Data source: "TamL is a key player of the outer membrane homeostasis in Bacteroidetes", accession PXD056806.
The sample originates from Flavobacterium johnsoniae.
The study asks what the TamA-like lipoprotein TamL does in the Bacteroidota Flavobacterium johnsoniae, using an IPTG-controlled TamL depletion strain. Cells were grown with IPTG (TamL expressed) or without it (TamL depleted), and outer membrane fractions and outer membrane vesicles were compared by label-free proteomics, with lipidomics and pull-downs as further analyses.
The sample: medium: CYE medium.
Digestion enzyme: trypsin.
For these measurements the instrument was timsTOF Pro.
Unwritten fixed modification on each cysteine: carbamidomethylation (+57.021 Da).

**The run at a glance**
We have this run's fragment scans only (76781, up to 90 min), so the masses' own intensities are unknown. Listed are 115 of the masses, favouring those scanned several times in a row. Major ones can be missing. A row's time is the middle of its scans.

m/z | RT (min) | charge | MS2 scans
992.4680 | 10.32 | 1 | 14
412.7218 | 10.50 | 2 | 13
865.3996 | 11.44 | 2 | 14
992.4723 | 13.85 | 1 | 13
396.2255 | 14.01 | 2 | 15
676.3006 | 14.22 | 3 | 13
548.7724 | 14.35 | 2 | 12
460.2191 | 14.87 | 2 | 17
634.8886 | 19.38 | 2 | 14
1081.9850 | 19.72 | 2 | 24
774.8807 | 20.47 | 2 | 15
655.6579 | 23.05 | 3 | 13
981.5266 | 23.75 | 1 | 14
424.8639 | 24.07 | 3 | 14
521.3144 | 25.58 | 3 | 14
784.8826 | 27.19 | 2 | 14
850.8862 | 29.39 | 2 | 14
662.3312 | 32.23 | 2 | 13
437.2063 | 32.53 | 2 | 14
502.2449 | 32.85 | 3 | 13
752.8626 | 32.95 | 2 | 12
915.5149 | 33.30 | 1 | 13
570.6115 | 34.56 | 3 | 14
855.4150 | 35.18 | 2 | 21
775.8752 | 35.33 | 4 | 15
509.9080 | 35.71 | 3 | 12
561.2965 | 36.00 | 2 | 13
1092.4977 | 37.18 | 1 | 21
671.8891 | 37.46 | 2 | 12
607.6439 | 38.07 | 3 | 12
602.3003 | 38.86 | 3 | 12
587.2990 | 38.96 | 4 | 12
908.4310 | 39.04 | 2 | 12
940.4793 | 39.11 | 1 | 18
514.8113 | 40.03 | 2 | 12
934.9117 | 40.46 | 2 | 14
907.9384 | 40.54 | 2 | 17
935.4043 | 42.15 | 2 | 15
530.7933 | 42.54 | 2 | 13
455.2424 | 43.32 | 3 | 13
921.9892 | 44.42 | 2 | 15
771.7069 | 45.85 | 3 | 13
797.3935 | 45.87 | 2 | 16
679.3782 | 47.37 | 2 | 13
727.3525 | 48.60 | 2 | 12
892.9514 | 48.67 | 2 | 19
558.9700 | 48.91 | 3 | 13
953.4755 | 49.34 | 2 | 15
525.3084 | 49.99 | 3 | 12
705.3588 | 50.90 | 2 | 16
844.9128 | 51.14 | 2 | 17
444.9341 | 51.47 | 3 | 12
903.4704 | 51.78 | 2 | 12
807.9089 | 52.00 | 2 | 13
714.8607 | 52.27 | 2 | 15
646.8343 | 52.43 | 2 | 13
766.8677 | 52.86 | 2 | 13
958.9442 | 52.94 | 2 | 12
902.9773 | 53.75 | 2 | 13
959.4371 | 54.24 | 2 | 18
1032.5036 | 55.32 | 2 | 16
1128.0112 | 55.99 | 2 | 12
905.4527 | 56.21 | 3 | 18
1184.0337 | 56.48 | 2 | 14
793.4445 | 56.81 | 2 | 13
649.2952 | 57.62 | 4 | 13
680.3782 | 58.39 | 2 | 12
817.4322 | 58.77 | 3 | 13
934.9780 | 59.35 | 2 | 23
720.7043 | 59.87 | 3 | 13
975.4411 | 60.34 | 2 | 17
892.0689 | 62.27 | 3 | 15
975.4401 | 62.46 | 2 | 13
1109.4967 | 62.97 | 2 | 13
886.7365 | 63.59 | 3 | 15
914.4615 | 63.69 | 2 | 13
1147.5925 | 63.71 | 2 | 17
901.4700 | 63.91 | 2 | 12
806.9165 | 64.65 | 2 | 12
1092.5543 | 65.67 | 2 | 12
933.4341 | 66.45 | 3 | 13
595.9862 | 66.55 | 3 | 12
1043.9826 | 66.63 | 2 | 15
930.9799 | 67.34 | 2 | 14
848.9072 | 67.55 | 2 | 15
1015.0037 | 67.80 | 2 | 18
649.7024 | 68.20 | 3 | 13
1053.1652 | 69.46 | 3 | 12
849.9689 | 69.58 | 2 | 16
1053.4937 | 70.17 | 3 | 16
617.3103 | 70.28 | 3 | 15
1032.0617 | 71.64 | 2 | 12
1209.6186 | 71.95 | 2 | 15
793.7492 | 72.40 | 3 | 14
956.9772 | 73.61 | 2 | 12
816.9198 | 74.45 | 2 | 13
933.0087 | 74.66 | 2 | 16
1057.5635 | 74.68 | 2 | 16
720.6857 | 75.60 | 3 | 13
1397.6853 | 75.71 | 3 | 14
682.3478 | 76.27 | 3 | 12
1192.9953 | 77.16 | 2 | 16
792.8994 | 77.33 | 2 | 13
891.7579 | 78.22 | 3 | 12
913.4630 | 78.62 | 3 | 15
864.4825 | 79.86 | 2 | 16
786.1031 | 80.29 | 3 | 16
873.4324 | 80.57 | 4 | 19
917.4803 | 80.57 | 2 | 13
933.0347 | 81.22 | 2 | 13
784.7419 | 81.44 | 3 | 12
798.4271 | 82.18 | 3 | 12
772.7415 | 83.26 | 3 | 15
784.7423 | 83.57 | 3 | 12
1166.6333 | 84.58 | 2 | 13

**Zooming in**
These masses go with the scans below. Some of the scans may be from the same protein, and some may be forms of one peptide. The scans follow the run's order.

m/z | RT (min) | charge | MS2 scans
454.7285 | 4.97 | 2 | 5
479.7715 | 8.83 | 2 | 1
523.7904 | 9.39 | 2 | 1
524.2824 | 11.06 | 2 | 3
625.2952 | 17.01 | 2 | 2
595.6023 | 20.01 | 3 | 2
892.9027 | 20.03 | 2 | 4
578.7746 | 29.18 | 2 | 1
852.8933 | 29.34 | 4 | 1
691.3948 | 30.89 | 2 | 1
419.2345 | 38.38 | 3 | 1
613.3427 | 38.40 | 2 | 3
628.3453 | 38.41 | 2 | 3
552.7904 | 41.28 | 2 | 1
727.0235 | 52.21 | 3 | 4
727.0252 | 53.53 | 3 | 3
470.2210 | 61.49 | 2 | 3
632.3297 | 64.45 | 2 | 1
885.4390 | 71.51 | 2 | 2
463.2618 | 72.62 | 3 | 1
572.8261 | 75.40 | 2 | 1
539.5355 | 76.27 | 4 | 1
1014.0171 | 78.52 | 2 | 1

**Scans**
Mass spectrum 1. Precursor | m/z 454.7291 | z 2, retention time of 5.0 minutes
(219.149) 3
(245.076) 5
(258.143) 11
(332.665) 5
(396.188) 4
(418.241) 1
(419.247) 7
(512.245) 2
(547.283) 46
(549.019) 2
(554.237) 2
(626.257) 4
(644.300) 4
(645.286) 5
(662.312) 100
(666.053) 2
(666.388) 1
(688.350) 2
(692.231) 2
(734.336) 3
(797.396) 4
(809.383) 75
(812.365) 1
Peptide call: VFDEKDR
Confidence: 99%
Fragment matches: 418.241 y3, 547.283 y4, 662.312 y5, 809.383 y6, 734.336 b6, 644.300 y5-H2O, 645.286 y5-NH3, 396.188 y6-H2O²⁺, 219.149 a2, 245.076 int. DE, 258.143 int. EK

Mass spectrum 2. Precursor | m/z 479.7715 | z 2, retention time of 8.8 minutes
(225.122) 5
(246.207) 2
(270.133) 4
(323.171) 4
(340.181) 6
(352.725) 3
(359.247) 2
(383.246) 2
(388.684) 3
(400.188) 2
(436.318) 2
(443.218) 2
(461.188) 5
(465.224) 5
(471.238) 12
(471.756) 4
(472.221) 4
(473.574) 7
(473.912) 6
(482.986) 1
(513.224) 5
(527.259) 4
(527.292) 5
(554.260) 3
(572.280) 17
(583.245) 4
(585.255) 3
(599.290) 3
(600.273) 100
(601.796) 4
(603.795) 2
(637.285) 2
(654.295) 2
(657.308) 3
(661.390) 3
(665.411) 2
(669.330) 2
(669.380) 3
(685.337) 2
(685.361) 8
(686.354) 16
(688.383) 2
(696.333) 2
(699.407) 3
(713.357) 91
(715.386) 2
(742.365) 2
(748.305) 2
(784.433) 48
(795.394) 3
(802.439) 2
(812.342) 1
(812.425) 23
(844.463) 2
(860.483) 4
Peptide call: RNEAEIVK
Confidence: 99%
Fragment matches: 688.383 y6, 802.439 y7, 400.188 b3, 471.238 b4, 600.273 b5, 713.357 b6, 812.425 b7, 784.433 y7-H2O, 583.245 b5-NH3, 696.333 b6-NH3, 795.394 b7-NH3, 572.280 a5, 685.361 a6

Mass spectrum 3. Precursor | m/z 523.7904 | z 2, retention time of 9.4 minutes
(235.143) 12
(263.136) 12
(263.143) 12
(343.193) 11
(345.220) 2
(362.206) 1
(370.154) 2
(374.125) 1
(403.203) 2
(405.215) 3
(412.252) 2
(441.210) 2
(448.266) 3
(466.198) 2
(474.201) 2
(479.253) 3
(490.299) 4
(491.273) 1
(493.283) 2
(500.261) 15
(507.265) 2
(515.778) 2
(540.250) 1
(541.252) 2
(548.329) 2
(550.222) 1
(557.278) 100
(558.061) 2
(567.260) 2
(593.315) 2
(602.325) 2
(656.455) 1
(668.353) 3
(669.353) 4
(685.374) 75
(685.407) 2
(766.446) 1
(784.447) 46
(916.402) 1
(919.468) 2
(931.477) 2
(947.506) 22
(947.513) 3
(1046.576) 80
Peptide call: VYVKGPGNGR
Confidence: 99%
Fragment matches: 403.203 y4, 500.261 y5, 557.278 y6, 685.374 y7, 343.193 y7²⁺, 784.447 y8, 947.506 y9, 263.136 b2, 362.206 b3, 490.299 b4, 540.250 y6-NH3, 668.353 y7-NH3, 235.143 a2, 1046.576 parent

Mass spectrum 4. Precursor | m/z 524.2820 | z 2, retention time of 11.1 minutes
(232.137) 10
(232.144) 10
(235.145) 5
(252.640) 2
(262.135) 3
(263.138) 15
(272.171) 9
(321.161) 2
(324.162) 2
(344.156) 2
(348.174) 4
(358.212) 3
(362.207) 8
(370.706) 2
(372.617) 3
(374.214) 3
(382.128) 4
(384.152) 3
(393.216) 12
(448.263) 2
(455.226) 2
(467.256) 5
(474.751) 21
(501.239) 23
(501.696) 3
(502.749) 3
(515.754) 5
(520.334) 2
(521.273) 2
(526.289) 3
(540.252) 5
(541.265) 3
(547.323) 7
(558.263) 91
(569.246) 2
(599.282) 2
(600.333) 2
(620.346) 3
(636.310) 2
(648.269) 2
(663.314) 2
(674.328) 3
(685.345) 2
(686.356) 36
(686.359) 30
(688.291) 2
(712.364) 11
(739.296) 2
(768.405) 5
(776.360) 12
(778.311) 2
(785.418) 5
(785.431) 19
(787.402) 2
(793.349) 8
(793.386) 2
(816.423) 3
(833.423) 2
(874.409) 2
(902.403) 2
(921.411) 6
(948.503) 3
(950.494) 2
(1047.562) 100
Compared with scan 3, this peptide measures about 0.98 Da heavier. Shared peaks include scan 3's b2 and b3. Moved by the same mass: scan 3's y5 to 501.239, y6 to 558.263, y7 to 686.359, y8 to 785.431.
Peptide call: VYVKGPGN(+0.98)GR
Confidence: 90%
Fragment matches: 232.137 y2, 501.239 y5, 558.263 y6, 686.359 y7, 785.431 y8, 393.216 y8²⁺, 474.751 y9²⁺, 263.138 b2, 362.207 b3, 547.323 b5, 816.423 b8, 768.405 y8-NH3, 235.145 a2, 1047.562 parent

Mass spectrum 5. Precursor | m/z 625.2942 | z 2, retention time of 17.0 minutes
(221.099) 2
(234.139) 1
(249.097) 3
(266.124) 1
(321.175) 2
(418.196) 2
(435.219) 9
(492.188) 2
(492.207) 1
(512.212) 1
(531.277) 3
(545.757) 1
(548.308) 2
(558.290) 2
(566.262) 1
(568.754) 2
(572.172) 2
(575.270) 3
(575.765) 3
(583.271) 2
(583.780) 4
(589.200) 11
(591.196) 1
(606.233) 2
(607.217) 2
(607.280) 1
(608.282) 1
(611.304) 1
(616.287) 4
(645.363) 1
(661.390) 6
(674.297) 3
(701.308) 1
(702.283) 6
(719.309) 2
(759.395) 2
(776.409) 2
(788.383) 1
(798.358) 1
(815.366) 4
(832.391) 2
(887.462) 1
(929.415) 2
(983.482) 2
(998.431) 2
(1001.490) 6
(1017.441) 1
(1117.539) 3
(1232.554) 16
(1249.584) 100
Peptide call: no peptide assigned

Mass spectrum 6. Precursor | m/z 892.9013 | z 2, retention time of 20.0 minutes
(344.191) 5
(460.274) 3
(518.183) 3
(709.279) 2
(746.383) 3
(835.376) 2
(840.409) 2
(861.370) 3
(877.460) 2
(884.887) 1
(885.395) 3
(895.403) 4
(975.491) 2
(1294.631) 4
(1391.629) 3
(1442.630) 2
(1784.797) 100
Peptide call: KNTPYAAQMAAEDCSK
Confidence: 90%
Fragment matches: 709.279 y6, 344.191 b3, 746.383 b7, 1391.629 b13, 1784.797 parent

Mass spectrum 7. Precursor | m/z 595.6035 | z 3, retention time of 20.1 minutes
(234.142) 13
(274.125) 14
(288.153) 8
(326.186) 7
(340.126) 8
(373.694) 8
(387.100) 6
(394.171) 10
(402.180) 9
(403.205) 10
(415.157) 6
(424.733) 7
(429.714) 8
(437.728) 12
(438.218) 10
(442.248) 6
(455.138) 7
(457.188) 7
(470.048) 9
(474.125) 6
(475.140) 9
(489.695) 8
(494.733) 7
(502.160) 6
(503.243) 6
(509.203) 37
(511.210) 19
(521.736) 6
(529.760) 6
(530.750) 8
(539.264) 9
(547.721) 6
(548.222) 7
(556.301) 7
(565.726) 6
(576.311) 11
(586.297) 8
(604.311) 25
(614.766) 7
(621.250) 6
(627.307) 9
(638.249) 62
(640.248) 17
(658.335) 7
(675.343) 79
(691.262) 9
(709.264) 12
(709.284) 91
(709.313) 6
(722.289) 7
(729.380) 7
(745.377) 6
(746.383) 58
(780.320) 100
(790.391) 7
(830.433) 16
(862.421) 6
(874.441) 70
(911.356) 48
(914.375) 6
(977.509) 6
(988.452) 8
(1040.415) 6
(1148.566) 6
Peptide call: KNTPYAAQMAAEDCSK
Confidence: 99%
Fragment matches: 234.142 y2, 394.171 y3, 509.203 y4, 638.249 y5, 709.284 y6, 780.320 y7, 911.356 y8, 604.311 b5, 675.343 b6, 746.383 b7, 373.694 b7²⁺, 874.441 b8, 437.728 b8²⁺, 503.243 b9²⁺, 691.262 y6-H2O, 511.210 y9-H2O²⁺, 326.186 b3-H2O, 586.297 b5-H2O, 988.452 b9-NH3, 494.733 b9-NH3²⁺, 529.760 b10-H2O²⁺, 576.311 a5, 402.180 int. AAQM

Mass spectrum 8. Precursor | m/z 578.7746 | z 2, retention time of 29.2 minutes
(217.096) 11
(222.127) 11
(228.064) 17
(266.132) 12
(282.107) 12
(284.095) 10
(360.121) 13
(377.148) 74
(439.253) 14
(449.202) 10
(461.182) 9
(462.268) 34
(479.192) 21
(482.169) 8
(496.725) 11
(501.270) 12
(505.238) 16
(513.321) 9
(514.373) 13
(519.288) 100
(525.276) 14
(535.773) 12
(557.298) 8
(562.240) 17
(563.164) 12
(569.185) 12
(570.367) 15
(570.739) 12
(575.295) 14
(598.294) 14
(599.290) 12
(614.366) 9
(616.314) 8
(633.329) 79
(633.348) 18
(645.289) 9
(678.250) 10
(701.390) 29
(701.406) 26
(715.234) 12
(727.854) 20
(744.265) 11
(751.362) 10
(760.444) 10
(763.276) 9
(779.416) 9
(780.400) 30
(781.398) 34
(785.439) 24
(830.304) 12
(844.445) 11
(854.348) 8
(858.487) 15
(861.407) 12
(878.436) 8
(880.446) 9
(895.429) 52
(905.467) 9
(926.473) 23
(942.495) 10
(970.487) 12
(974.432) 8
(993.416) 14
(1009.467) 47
Peptide call: FNDFNGTVSR
Confidence: 99%
Fragment matches: 462.268 y4, 519.288 y5, 633.329 y6, 780.400 y7, 895.429 y8, 1009.467 y9, 505.238 y9²⁺, 377.148 b3, 501.270 y5-H2O, 616.314 y6-NH3, 496.725 y9-NH3²⁺, 360.121 b3-NH3, 678.250 b6-NH3

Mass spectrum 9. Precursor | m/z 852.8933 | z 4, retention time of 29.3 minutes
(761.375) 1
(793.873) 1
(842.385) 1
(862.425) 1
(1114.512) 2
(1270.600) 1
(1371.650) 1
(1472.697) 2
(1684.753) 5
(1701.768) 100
Peptide call: SFSKASAN(+0.98)ISDSSFGGASGGEQADYGYLLHMPR
Confidence: 30%
Next best: SFSKASANISDSSFGGASGGEQADYGYLLHMPR selected as M+1 (15%); SFSKASANISDSSFGGASGGEQ(+0.98)ADYGYLLHMPR (5%); anything else (50%)
Either deamidation, or the instrument picked a heavier isotope.
Fragment matches for the leading candidate: 1684.753 b18-H2O

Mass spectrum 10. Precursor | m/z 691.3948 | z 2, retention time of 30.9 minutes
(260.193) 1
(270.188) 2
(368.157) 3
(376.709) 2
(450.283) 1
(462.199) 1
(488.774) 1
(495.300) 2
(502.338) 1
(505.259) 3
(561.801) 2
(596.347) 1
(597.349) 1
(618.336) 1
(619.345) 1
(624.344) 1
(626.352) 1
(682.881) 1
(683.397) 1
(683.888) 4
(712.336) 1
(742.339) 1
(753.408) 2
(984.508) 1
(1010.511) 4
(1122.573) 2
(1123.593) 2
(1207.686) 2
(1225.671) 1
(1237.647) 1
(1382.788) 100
Peptide call: RLPQEQQELLK
Confidence: 90%
Fragment matches: 260.193 y2, 1225.671 y10, 270.188 b2, 495.300 b4, 624.344 b5, 376.709 b6²⁺, 505.259 b8²⁺, 1122.573 b9, 561.801 b9²⁺, 618.336 b10²⁺, 1207.686 y10-H2O, 596.347 a5, 682.881 parent-NH3²⁺

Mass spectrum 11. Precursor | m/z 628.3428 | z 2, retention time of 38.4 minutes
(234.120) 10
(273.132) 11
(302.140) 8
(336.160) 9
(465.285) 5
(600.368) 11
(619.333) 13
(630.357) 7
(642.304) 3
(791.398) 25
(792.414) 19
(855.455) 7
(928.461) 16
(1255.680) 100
Peptide call: ITIHYPEQVR
Confidence: 60%
Next best: anything else (40%)
Fragment matches: 791.398 y6, 928.461 y7, 465.285 b4, 619.333 parent-H2O²⁺, 1255.680 parent

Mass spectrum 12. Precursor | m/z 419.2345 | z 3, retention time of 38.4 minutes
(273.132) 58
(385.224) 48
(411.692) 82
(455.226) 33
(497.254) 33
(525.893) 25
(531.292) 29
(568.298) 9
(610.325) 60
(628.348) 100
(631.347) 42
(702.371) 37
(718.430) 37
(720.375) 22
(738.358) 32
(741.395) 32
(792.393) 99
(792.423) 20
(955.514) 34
Peptide call: ITIHYPEQVR
Confidence: 60%
Next best: anything else (40%)
Fragment matches: 531.292 y4, 628.348 b5, 385.224 y3-NH3, 610.325 b5-H2O

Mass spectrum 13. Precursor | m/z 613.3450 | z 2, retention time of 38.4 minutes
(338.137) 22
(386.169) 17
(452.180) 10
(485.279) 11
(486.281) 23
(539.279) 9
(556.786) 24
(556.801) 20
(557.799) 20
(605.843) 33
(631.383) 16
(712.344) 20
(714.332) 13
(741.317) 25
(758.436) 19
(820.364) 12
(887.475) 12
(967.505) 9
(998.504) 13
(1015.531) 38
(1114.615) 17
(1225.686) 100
Peptide call: LPQEQQELLK
Confidence: 90%
Fragment matches: 758.436 y6, 887.475 y7, 1015.531 y8, 556.801 y9²⁺, 998.504 y8-NH3, 1225.686 parent, 386.169 int. QEQ

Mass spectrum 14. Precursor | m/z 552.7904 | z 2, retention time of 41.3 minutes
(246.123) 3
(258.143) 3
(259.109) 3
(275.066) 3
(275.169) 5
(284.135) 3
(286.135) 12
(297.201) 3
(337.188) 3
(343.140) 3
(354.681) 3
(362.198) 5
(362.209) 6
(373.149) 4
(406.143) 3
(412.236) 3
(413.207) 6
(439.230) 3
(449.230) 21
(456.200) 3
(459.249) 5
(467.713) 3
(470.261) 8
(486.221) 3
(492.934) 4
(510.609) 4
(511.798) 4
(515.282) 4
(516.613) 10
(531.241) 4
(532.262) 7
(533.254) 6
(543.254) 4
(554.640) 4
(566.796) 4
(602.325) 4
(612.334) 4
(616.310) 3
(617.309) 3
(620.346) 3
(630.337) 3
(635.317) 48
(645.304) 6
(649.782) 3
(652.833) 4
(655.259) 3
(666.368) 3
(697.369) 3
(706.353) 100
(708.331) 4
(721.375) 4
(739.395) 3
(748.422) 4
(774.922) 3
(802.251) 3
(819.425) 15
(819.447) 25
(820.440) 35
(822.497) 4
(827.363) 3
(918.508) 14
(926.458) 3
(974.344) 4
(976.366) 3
Peptide call: GEVIAWSSAGK
Confidence: 99%
Fragment matches: 275.169 y3, 362.209 y4, 449.230 y5, 635.317 y6, 706.353 y7, 819.425 y8, 918.508 y9, 286.135 b3, 470.261 b5, 617.309 y6-H2O, 515.282 y10-H2O²⁺, 258.143 a3

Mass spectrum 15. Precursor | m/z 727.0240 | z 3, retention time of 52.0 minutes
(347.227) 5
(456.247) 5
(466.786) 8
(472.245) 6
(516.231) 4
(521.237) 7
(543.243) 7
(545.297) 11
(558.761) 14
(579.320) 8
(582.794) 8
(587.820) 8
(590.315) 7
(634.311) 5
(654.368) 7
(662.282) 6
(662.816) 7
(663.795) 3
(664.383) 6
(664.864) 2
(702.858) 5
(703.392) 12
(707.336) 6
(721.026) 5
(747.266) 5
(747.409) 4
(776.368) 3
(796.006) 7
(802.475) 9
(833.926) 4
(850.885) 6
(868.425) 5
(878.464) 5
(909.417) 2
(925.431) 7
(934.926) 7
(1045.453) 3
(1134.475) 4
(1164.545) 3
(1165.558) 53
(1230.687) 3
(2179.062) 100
Peptide call: RLEDFDNDEDKVIQDSLK
Confidence: 90%
Fragment matches: 347.227 y3, 590.315 y5, 703.392 y6, 802.475 y7, 587.820 y10²⁺, 776.368 b6, 1134.475 b9, 850.885 b14-NH3²⁺, 721.026 parent-H2O³⁺, 2179.062 parent

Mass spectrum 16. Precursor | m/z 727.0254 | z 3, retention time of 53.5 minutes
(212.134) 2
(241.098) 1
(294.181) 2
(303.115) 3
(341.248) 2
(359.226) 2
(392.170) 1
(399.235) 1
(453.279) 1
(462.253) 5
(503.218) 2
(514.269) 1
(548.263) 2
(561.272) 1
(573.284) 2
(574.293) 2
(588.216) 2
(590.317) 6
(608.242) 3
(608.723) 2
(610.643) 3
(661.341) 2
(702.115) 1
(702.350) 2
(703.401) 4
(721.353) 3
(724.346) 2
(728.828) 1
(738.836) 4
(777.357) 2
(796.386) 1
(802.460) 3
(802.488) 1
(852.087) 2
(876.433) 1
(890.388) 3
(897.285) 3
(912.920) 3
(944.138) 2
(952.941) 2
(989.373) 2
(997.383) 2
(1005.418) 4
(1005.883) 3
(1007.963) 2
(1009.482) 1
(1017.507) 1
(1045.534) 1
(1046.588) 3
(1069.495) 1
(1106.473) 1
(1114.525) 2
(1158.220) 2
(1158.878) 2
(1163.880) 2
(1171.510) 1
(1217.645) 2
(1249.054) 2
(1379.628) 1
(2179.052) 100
Same precursor as scan 15, but 2 min later. Shared peaks include scan 15's y5, y6 and y7.
Peptide call: RLEDFDNDEDKVIQDSLK
Confidence: 99%
Fragment matches: 462.253 y4, 590.317 y5, 703.401 y6, 802.460 y7, 702.350 y12²⁺, 399.235 b3, 514.269 b4, 661.341 b5, 890.388 b7, 1005.418 b8, 503.218 b8²⁺, 738.836 b12²⁺, 573.284 y5-NH3, 1007.963 b17-H2O²⁺, 721.353 parent-NH3³⁺, 2179.052 parent

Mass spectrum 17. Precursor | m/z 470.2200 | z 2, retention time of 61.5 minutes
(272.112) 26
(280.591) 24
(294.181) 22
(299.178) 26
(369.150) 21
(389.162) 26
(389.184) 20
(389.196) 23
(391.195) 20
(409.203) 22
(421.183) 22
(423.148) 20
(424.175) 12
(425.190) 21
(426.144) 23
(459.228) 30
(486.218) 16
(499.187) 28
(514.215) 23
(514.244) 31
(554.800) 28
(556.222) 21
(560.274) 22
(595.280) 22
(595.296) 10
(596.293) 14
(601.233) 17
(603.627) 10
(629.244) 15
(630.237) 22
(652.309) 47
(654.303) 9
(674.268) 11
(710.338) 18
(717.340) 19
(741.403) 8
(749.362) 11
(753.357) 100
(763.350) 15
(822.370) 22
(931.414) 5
Peptide call: WTGWDFK
Confidence: 99%
Fragment matches: 294.181 y2, 409.203 y3, 595.280 y4, 652.309 y5, 753.357 y6, 391.195 y3-H2O

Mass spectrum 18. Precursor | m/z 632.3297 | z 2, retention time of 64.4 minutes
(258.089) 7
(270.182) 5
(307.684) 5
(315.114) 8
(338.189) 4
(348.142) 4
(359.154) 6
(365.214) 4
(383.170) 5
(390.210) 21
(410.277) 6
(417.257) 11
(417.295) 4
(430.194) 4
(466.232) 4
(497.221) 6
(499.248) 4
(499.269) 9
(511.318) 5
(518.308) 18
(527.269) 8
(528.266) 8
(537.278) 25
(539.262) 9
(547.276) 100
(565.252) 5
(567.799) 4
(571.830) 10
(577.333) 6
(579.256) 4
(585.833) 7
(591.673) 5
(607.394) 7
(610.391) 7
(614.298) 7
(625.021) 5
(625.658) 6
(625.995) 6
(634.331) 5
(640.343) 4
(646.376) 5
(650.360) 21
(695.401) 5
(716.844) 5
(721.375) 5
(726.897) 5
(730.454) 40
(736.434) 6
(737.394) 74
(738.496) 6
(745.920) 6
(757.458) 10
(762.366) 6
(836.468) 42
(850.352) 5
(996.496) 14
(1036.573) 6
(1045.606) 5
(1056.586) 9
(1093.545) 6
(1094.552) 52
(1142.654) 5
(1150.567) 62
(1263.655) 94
Peptide call: IGPCVSIFGSAR
Confidence: 99%
Fragment matches: 390.210 y4, 537.278 y5, 650.360 y6, 737.394 y7, 836.468 y8, 996.496 y9, 1093.545 y10, 547.276 y10²⁺, 1150.567 y11, 527.269 b5, 614.298 b6, 499.269 a5, 1263.655 parent, 258.089 int. PC, 315.114 int. GPC

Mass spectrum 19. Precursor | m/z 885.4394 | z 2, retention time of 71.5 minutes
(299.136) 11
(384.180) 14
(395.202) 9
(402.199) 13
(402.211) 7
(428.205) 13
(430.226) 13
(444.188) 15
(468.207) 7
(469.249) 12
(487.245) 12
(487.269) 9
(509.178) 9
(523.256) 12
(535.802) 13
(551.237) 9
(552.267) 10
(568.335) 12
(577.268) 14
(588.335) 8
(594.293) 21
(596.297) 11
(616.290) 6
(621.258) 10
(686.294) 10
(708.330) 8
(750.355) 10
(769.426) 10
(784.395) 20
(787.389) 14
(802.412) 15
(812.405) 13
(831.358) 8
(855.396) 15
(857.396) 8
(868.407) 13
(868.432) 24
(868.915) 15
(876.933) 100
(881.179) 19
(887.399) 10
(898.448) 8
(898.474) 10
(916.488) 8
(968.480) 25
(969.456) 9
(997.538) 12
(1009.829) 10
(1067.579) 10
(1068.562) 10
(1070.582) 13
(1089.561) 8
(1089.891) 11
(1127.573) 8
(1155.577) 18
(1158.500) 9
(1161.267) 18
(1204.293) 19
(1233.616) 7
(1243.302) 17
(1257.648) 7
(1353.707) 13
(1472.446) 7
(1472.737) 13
Peptide call: GELTNTSVIFNGFENK
Confidence: 90%
Fragment matches: 594.293 y5, 708.330 y6, 855.396 y7, 968.480 y8, 616.290 b6, 1233.616 b12, 577.268 y5-NH3, 686.294 b7-NH3, 898.448 b9-NH3, 876.933 parent-NH3²⁺, 402.199 int. NTSV, 430.226 int. LTNT

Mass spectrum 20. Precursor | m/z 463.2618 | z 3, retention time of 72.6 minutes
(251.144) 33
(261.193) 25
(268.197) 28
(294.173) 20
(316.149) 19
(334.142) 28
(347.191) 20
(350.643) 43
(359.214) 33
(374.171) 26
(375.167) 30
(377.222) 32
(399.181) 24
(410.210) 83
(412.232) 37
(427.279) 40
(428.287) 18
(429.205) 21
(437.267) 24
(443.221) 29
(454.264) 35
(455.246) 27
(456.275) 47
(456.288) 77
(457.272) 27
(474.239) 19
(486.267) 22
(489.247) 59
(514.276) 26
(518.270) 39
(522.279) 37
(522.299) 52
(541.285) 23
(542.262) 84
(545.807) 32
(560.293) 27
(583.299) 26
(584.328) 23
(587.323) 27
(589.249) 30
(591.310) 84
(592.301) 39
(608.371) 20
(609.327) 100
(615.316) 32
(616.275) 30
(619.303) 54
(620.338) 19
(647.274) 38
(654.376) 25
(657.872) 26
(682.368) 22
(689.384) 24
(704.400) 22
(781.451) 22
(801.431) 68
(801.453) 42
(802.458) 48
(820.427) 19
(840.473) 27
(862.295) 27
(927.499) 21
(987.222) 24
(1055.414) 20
Peptide call: DKLVMPLEMAIK
Confidence: 90%
Fragment matches: 591.310 y5, 704.400 y6, 801.453 y7, 456.288 b4, 587.323 b5, 455.246 b8-NH3²⁺, 428.287 a4

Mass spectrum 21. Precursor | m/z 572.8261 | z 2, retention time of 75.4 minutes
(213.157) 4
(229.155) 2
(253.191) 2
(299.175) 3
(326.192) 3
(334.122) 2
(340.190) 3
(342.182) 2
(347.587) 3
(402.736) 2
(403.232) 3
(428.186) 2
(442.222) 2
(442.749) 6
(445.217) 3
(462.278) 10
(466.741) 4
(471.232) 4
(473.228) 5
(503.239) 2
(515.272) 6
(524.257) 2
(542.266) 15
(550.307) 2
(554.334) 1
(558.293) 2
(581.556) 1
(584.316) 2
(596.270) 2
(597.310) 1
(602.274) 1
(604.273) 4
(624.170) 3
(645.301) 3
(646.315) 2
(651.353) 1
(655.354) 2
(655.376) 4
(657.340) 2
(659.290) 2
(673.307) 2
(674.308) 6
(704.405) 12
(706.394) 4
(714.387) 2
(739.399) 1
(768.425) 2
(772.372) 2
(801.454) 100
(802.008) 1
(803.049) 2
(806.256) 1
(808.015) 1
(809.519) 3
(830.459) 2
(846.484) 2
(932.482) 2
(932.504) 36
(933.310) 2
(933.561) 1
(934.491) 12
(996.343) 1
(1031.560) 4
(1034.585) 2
Against scan 20, this peptide measures about 243.13 Da lighter. Recurring here: that scan's y6 and y7. Moved by the same mass: that scan's b4 to 213.157 (b2 here).
Peptide call: LVMPLEMAIK
Confidence: 99%
Fragment matches: 462.278 y4, 704.405 y6, 801.454 y7, 932.504 y8, 1031.560 y9, 213.157 b2, 554.334 b5, 326.192 b3-H2O, 342.182 int. MPL, 542.266 int. PLEMA

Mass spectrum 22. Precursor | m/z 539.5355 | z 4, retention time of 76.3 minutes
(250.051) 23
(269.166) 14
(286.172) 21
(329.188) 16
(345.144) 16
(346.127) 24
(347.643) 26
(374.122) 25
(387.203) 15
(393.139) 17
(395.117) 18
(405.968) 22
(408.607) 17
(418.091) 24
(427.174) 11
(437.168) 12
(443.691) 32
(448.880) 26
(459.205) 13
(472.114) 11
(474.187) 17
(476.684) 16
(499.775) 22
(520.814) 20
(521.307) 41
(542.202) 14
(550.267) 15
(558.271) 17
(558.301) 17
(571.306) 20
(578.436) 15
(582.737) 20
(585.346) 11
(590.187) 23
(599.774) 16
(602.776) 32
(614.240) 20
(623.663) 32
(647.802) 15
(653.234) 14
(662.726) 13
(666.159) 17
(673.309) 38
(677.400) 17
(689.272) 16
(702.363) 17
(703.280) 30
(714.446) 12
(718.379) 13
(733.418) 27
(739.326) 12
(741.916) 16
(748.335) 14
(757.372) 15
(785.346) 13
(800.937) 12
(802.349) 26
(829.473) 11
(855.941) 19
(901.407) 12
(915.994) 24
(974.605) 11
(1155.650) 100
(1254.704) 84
Peptide call: IVDTEDEVVDVLDKFYKK
Confidence: 90%
Fragment matches: 585.346 y4, 520.814 y8²⁺, 1155.650 y9, 1254.704 y10, 677.400 y11²⁺, 741.916 y12²⁺, 558.271 b5, 673.309 b6, 802.349 b7, 901.407 b8, 733.418 y12-NH3²⁺, 346.127 int. DTE, 374.122 int. EDE

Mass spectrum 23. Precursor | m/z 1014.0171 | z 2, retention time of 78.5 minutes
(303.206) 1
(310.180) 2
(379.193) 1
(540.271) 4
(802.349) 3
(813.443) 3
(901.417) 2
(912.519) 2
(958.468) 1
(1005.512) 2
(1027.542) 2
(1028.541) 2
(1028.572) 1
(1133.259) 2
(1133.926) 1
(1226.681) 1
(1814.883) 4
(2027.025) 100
Compared with scan 22, this peptide measures about 128.09 Da lighter. Shared peaks include scan 22's b7 and b8. Moved by the same mass: that scan's y9 to 1027.542 (y8 here).
Peptide call: IVDTEDEVVDVLDKFYK
Confidence: 90%
Fragment matches: 310.180 y2, 813.443 y6, 912.519 y7, 1027.542 y8, 1814.883 y15, 802.349 b7, 901.417 b8, 540.271 b5-H2O, 1005.512 parent-NH3²⁺, 2027.025 parent, 1028.541 y8+i

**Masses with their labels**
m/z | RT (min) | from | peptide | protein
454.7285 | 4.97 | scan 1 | VFDEKDR | Scramblase (A0A1M5JN72)
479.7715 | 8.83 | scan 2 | RNEAEIVK | wzc
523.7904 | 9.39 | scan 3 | VYVKGPGNGR | rpsK
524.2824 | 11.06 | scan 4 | VYVKGPGN(+0.98)GR | rpsK
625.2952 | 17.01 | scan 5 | no label | -
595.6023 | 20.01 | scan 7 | KNTPYAAQMAAEDCSK | rpsK
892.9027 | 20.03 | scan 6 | KNTPYAAQMAAEDCSK | rpsK
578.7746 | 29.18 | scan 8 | FNDFNGTVSR | wzc
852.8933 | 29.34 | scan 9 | SFSKASAN(+0.98)ISDSSFGGASGGEQADYGYLLHMPR (only a guess) | a variant or close relative of SusC-like TonB-dependent receptor (A5FCH0), if the peptide is right
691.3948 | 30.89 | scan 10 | RLPQEQQELLK | wzc
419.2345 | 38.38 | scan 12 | ITIHYPEQVR (uncertain) | nuoI, if the peptide is right
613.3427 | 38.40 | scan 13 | LPQEQQELLK | wzc
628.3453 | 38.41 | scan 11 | ITIHYPEQVR (uncertain) | nuoI, if the peptide is right
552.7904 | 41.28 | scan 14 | GEVIAWSSAGK | rpsK
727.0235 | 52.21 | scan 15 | RLEDFDNDEDKVIQDSLK | Cytokinin riboside 5'-monophosphate phosphoribohydrolase (A5FBB5)
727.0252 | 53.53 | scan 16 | RLEDFDNDEDKVIQDSLK | Cytokinin riboside 5'-monophosphate phosphoribohydrolase (A5FBB5)
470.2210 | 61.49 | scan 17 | WTGWDFK | Scramblase (A0A1M5JN72)
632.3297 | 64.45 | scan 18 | IGPCVSIFGSAR | Cytokinin riboside 5'-monophosphate phosphoribohydrolase (A5FBB5)
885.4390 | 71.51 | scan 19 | GELTNTSVIFNGFENK | wzc
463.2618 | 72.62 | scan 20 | DKLVMPLEMAIK | nuoI
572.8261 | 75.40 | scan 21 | LVMPLEMAIK | nuoI
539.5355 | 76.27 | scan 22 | IVDTEDEVVDVLDKFYKK | Cytokinin riboside 5'-monophosphate phosphoribohydrolase (A5FBB5)
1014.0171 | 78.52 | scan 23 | IVDTEDEVVDVLDKFYK | Cytokinin riboside 5'-monophosphate phosphoribohydrolase (A5FBB5)

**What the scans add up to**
- Scans 1 and 17: 2 peptides of Scramblase (SAMN05444388_102618, A0A1M5JN72). These scans cover residues 90-96 and 129-135 of its 195 residues.
- Scans 2, 8, 10, 13 and 19: 5 peptides of non-specific protein-tyrosine kinase (wzc, A5FN22). These scans cover residues 224-233, 450-460, 479-486 and 761-776 of its 815 residues.
- Scans 3, 4, 6, 7 and 14: 3 peptides of Small ribosomal subunit protein uS11 (rpsK, A5FN17). These scans cover residues 37-47, 55-70 and 82-91 of its 127 residues.
- Scans 15, 16, 18, 22 and 23: 4 peptides of Cytokinin riboside 5'-monophosphate phosphoribohydrolase (Fjoh_4510, A5FBB5). These scans cover residues 2-19, 51-62 and 218-235 of its 242 residues.
- Scans 20 and 21: 2 peptides of NADH-quinone oxidoreductase subunit I (nuoI, A0A1M5H5T6). These scans cover residues 162-173 of its 181 residues. Scans 11 and 12 may belong here too.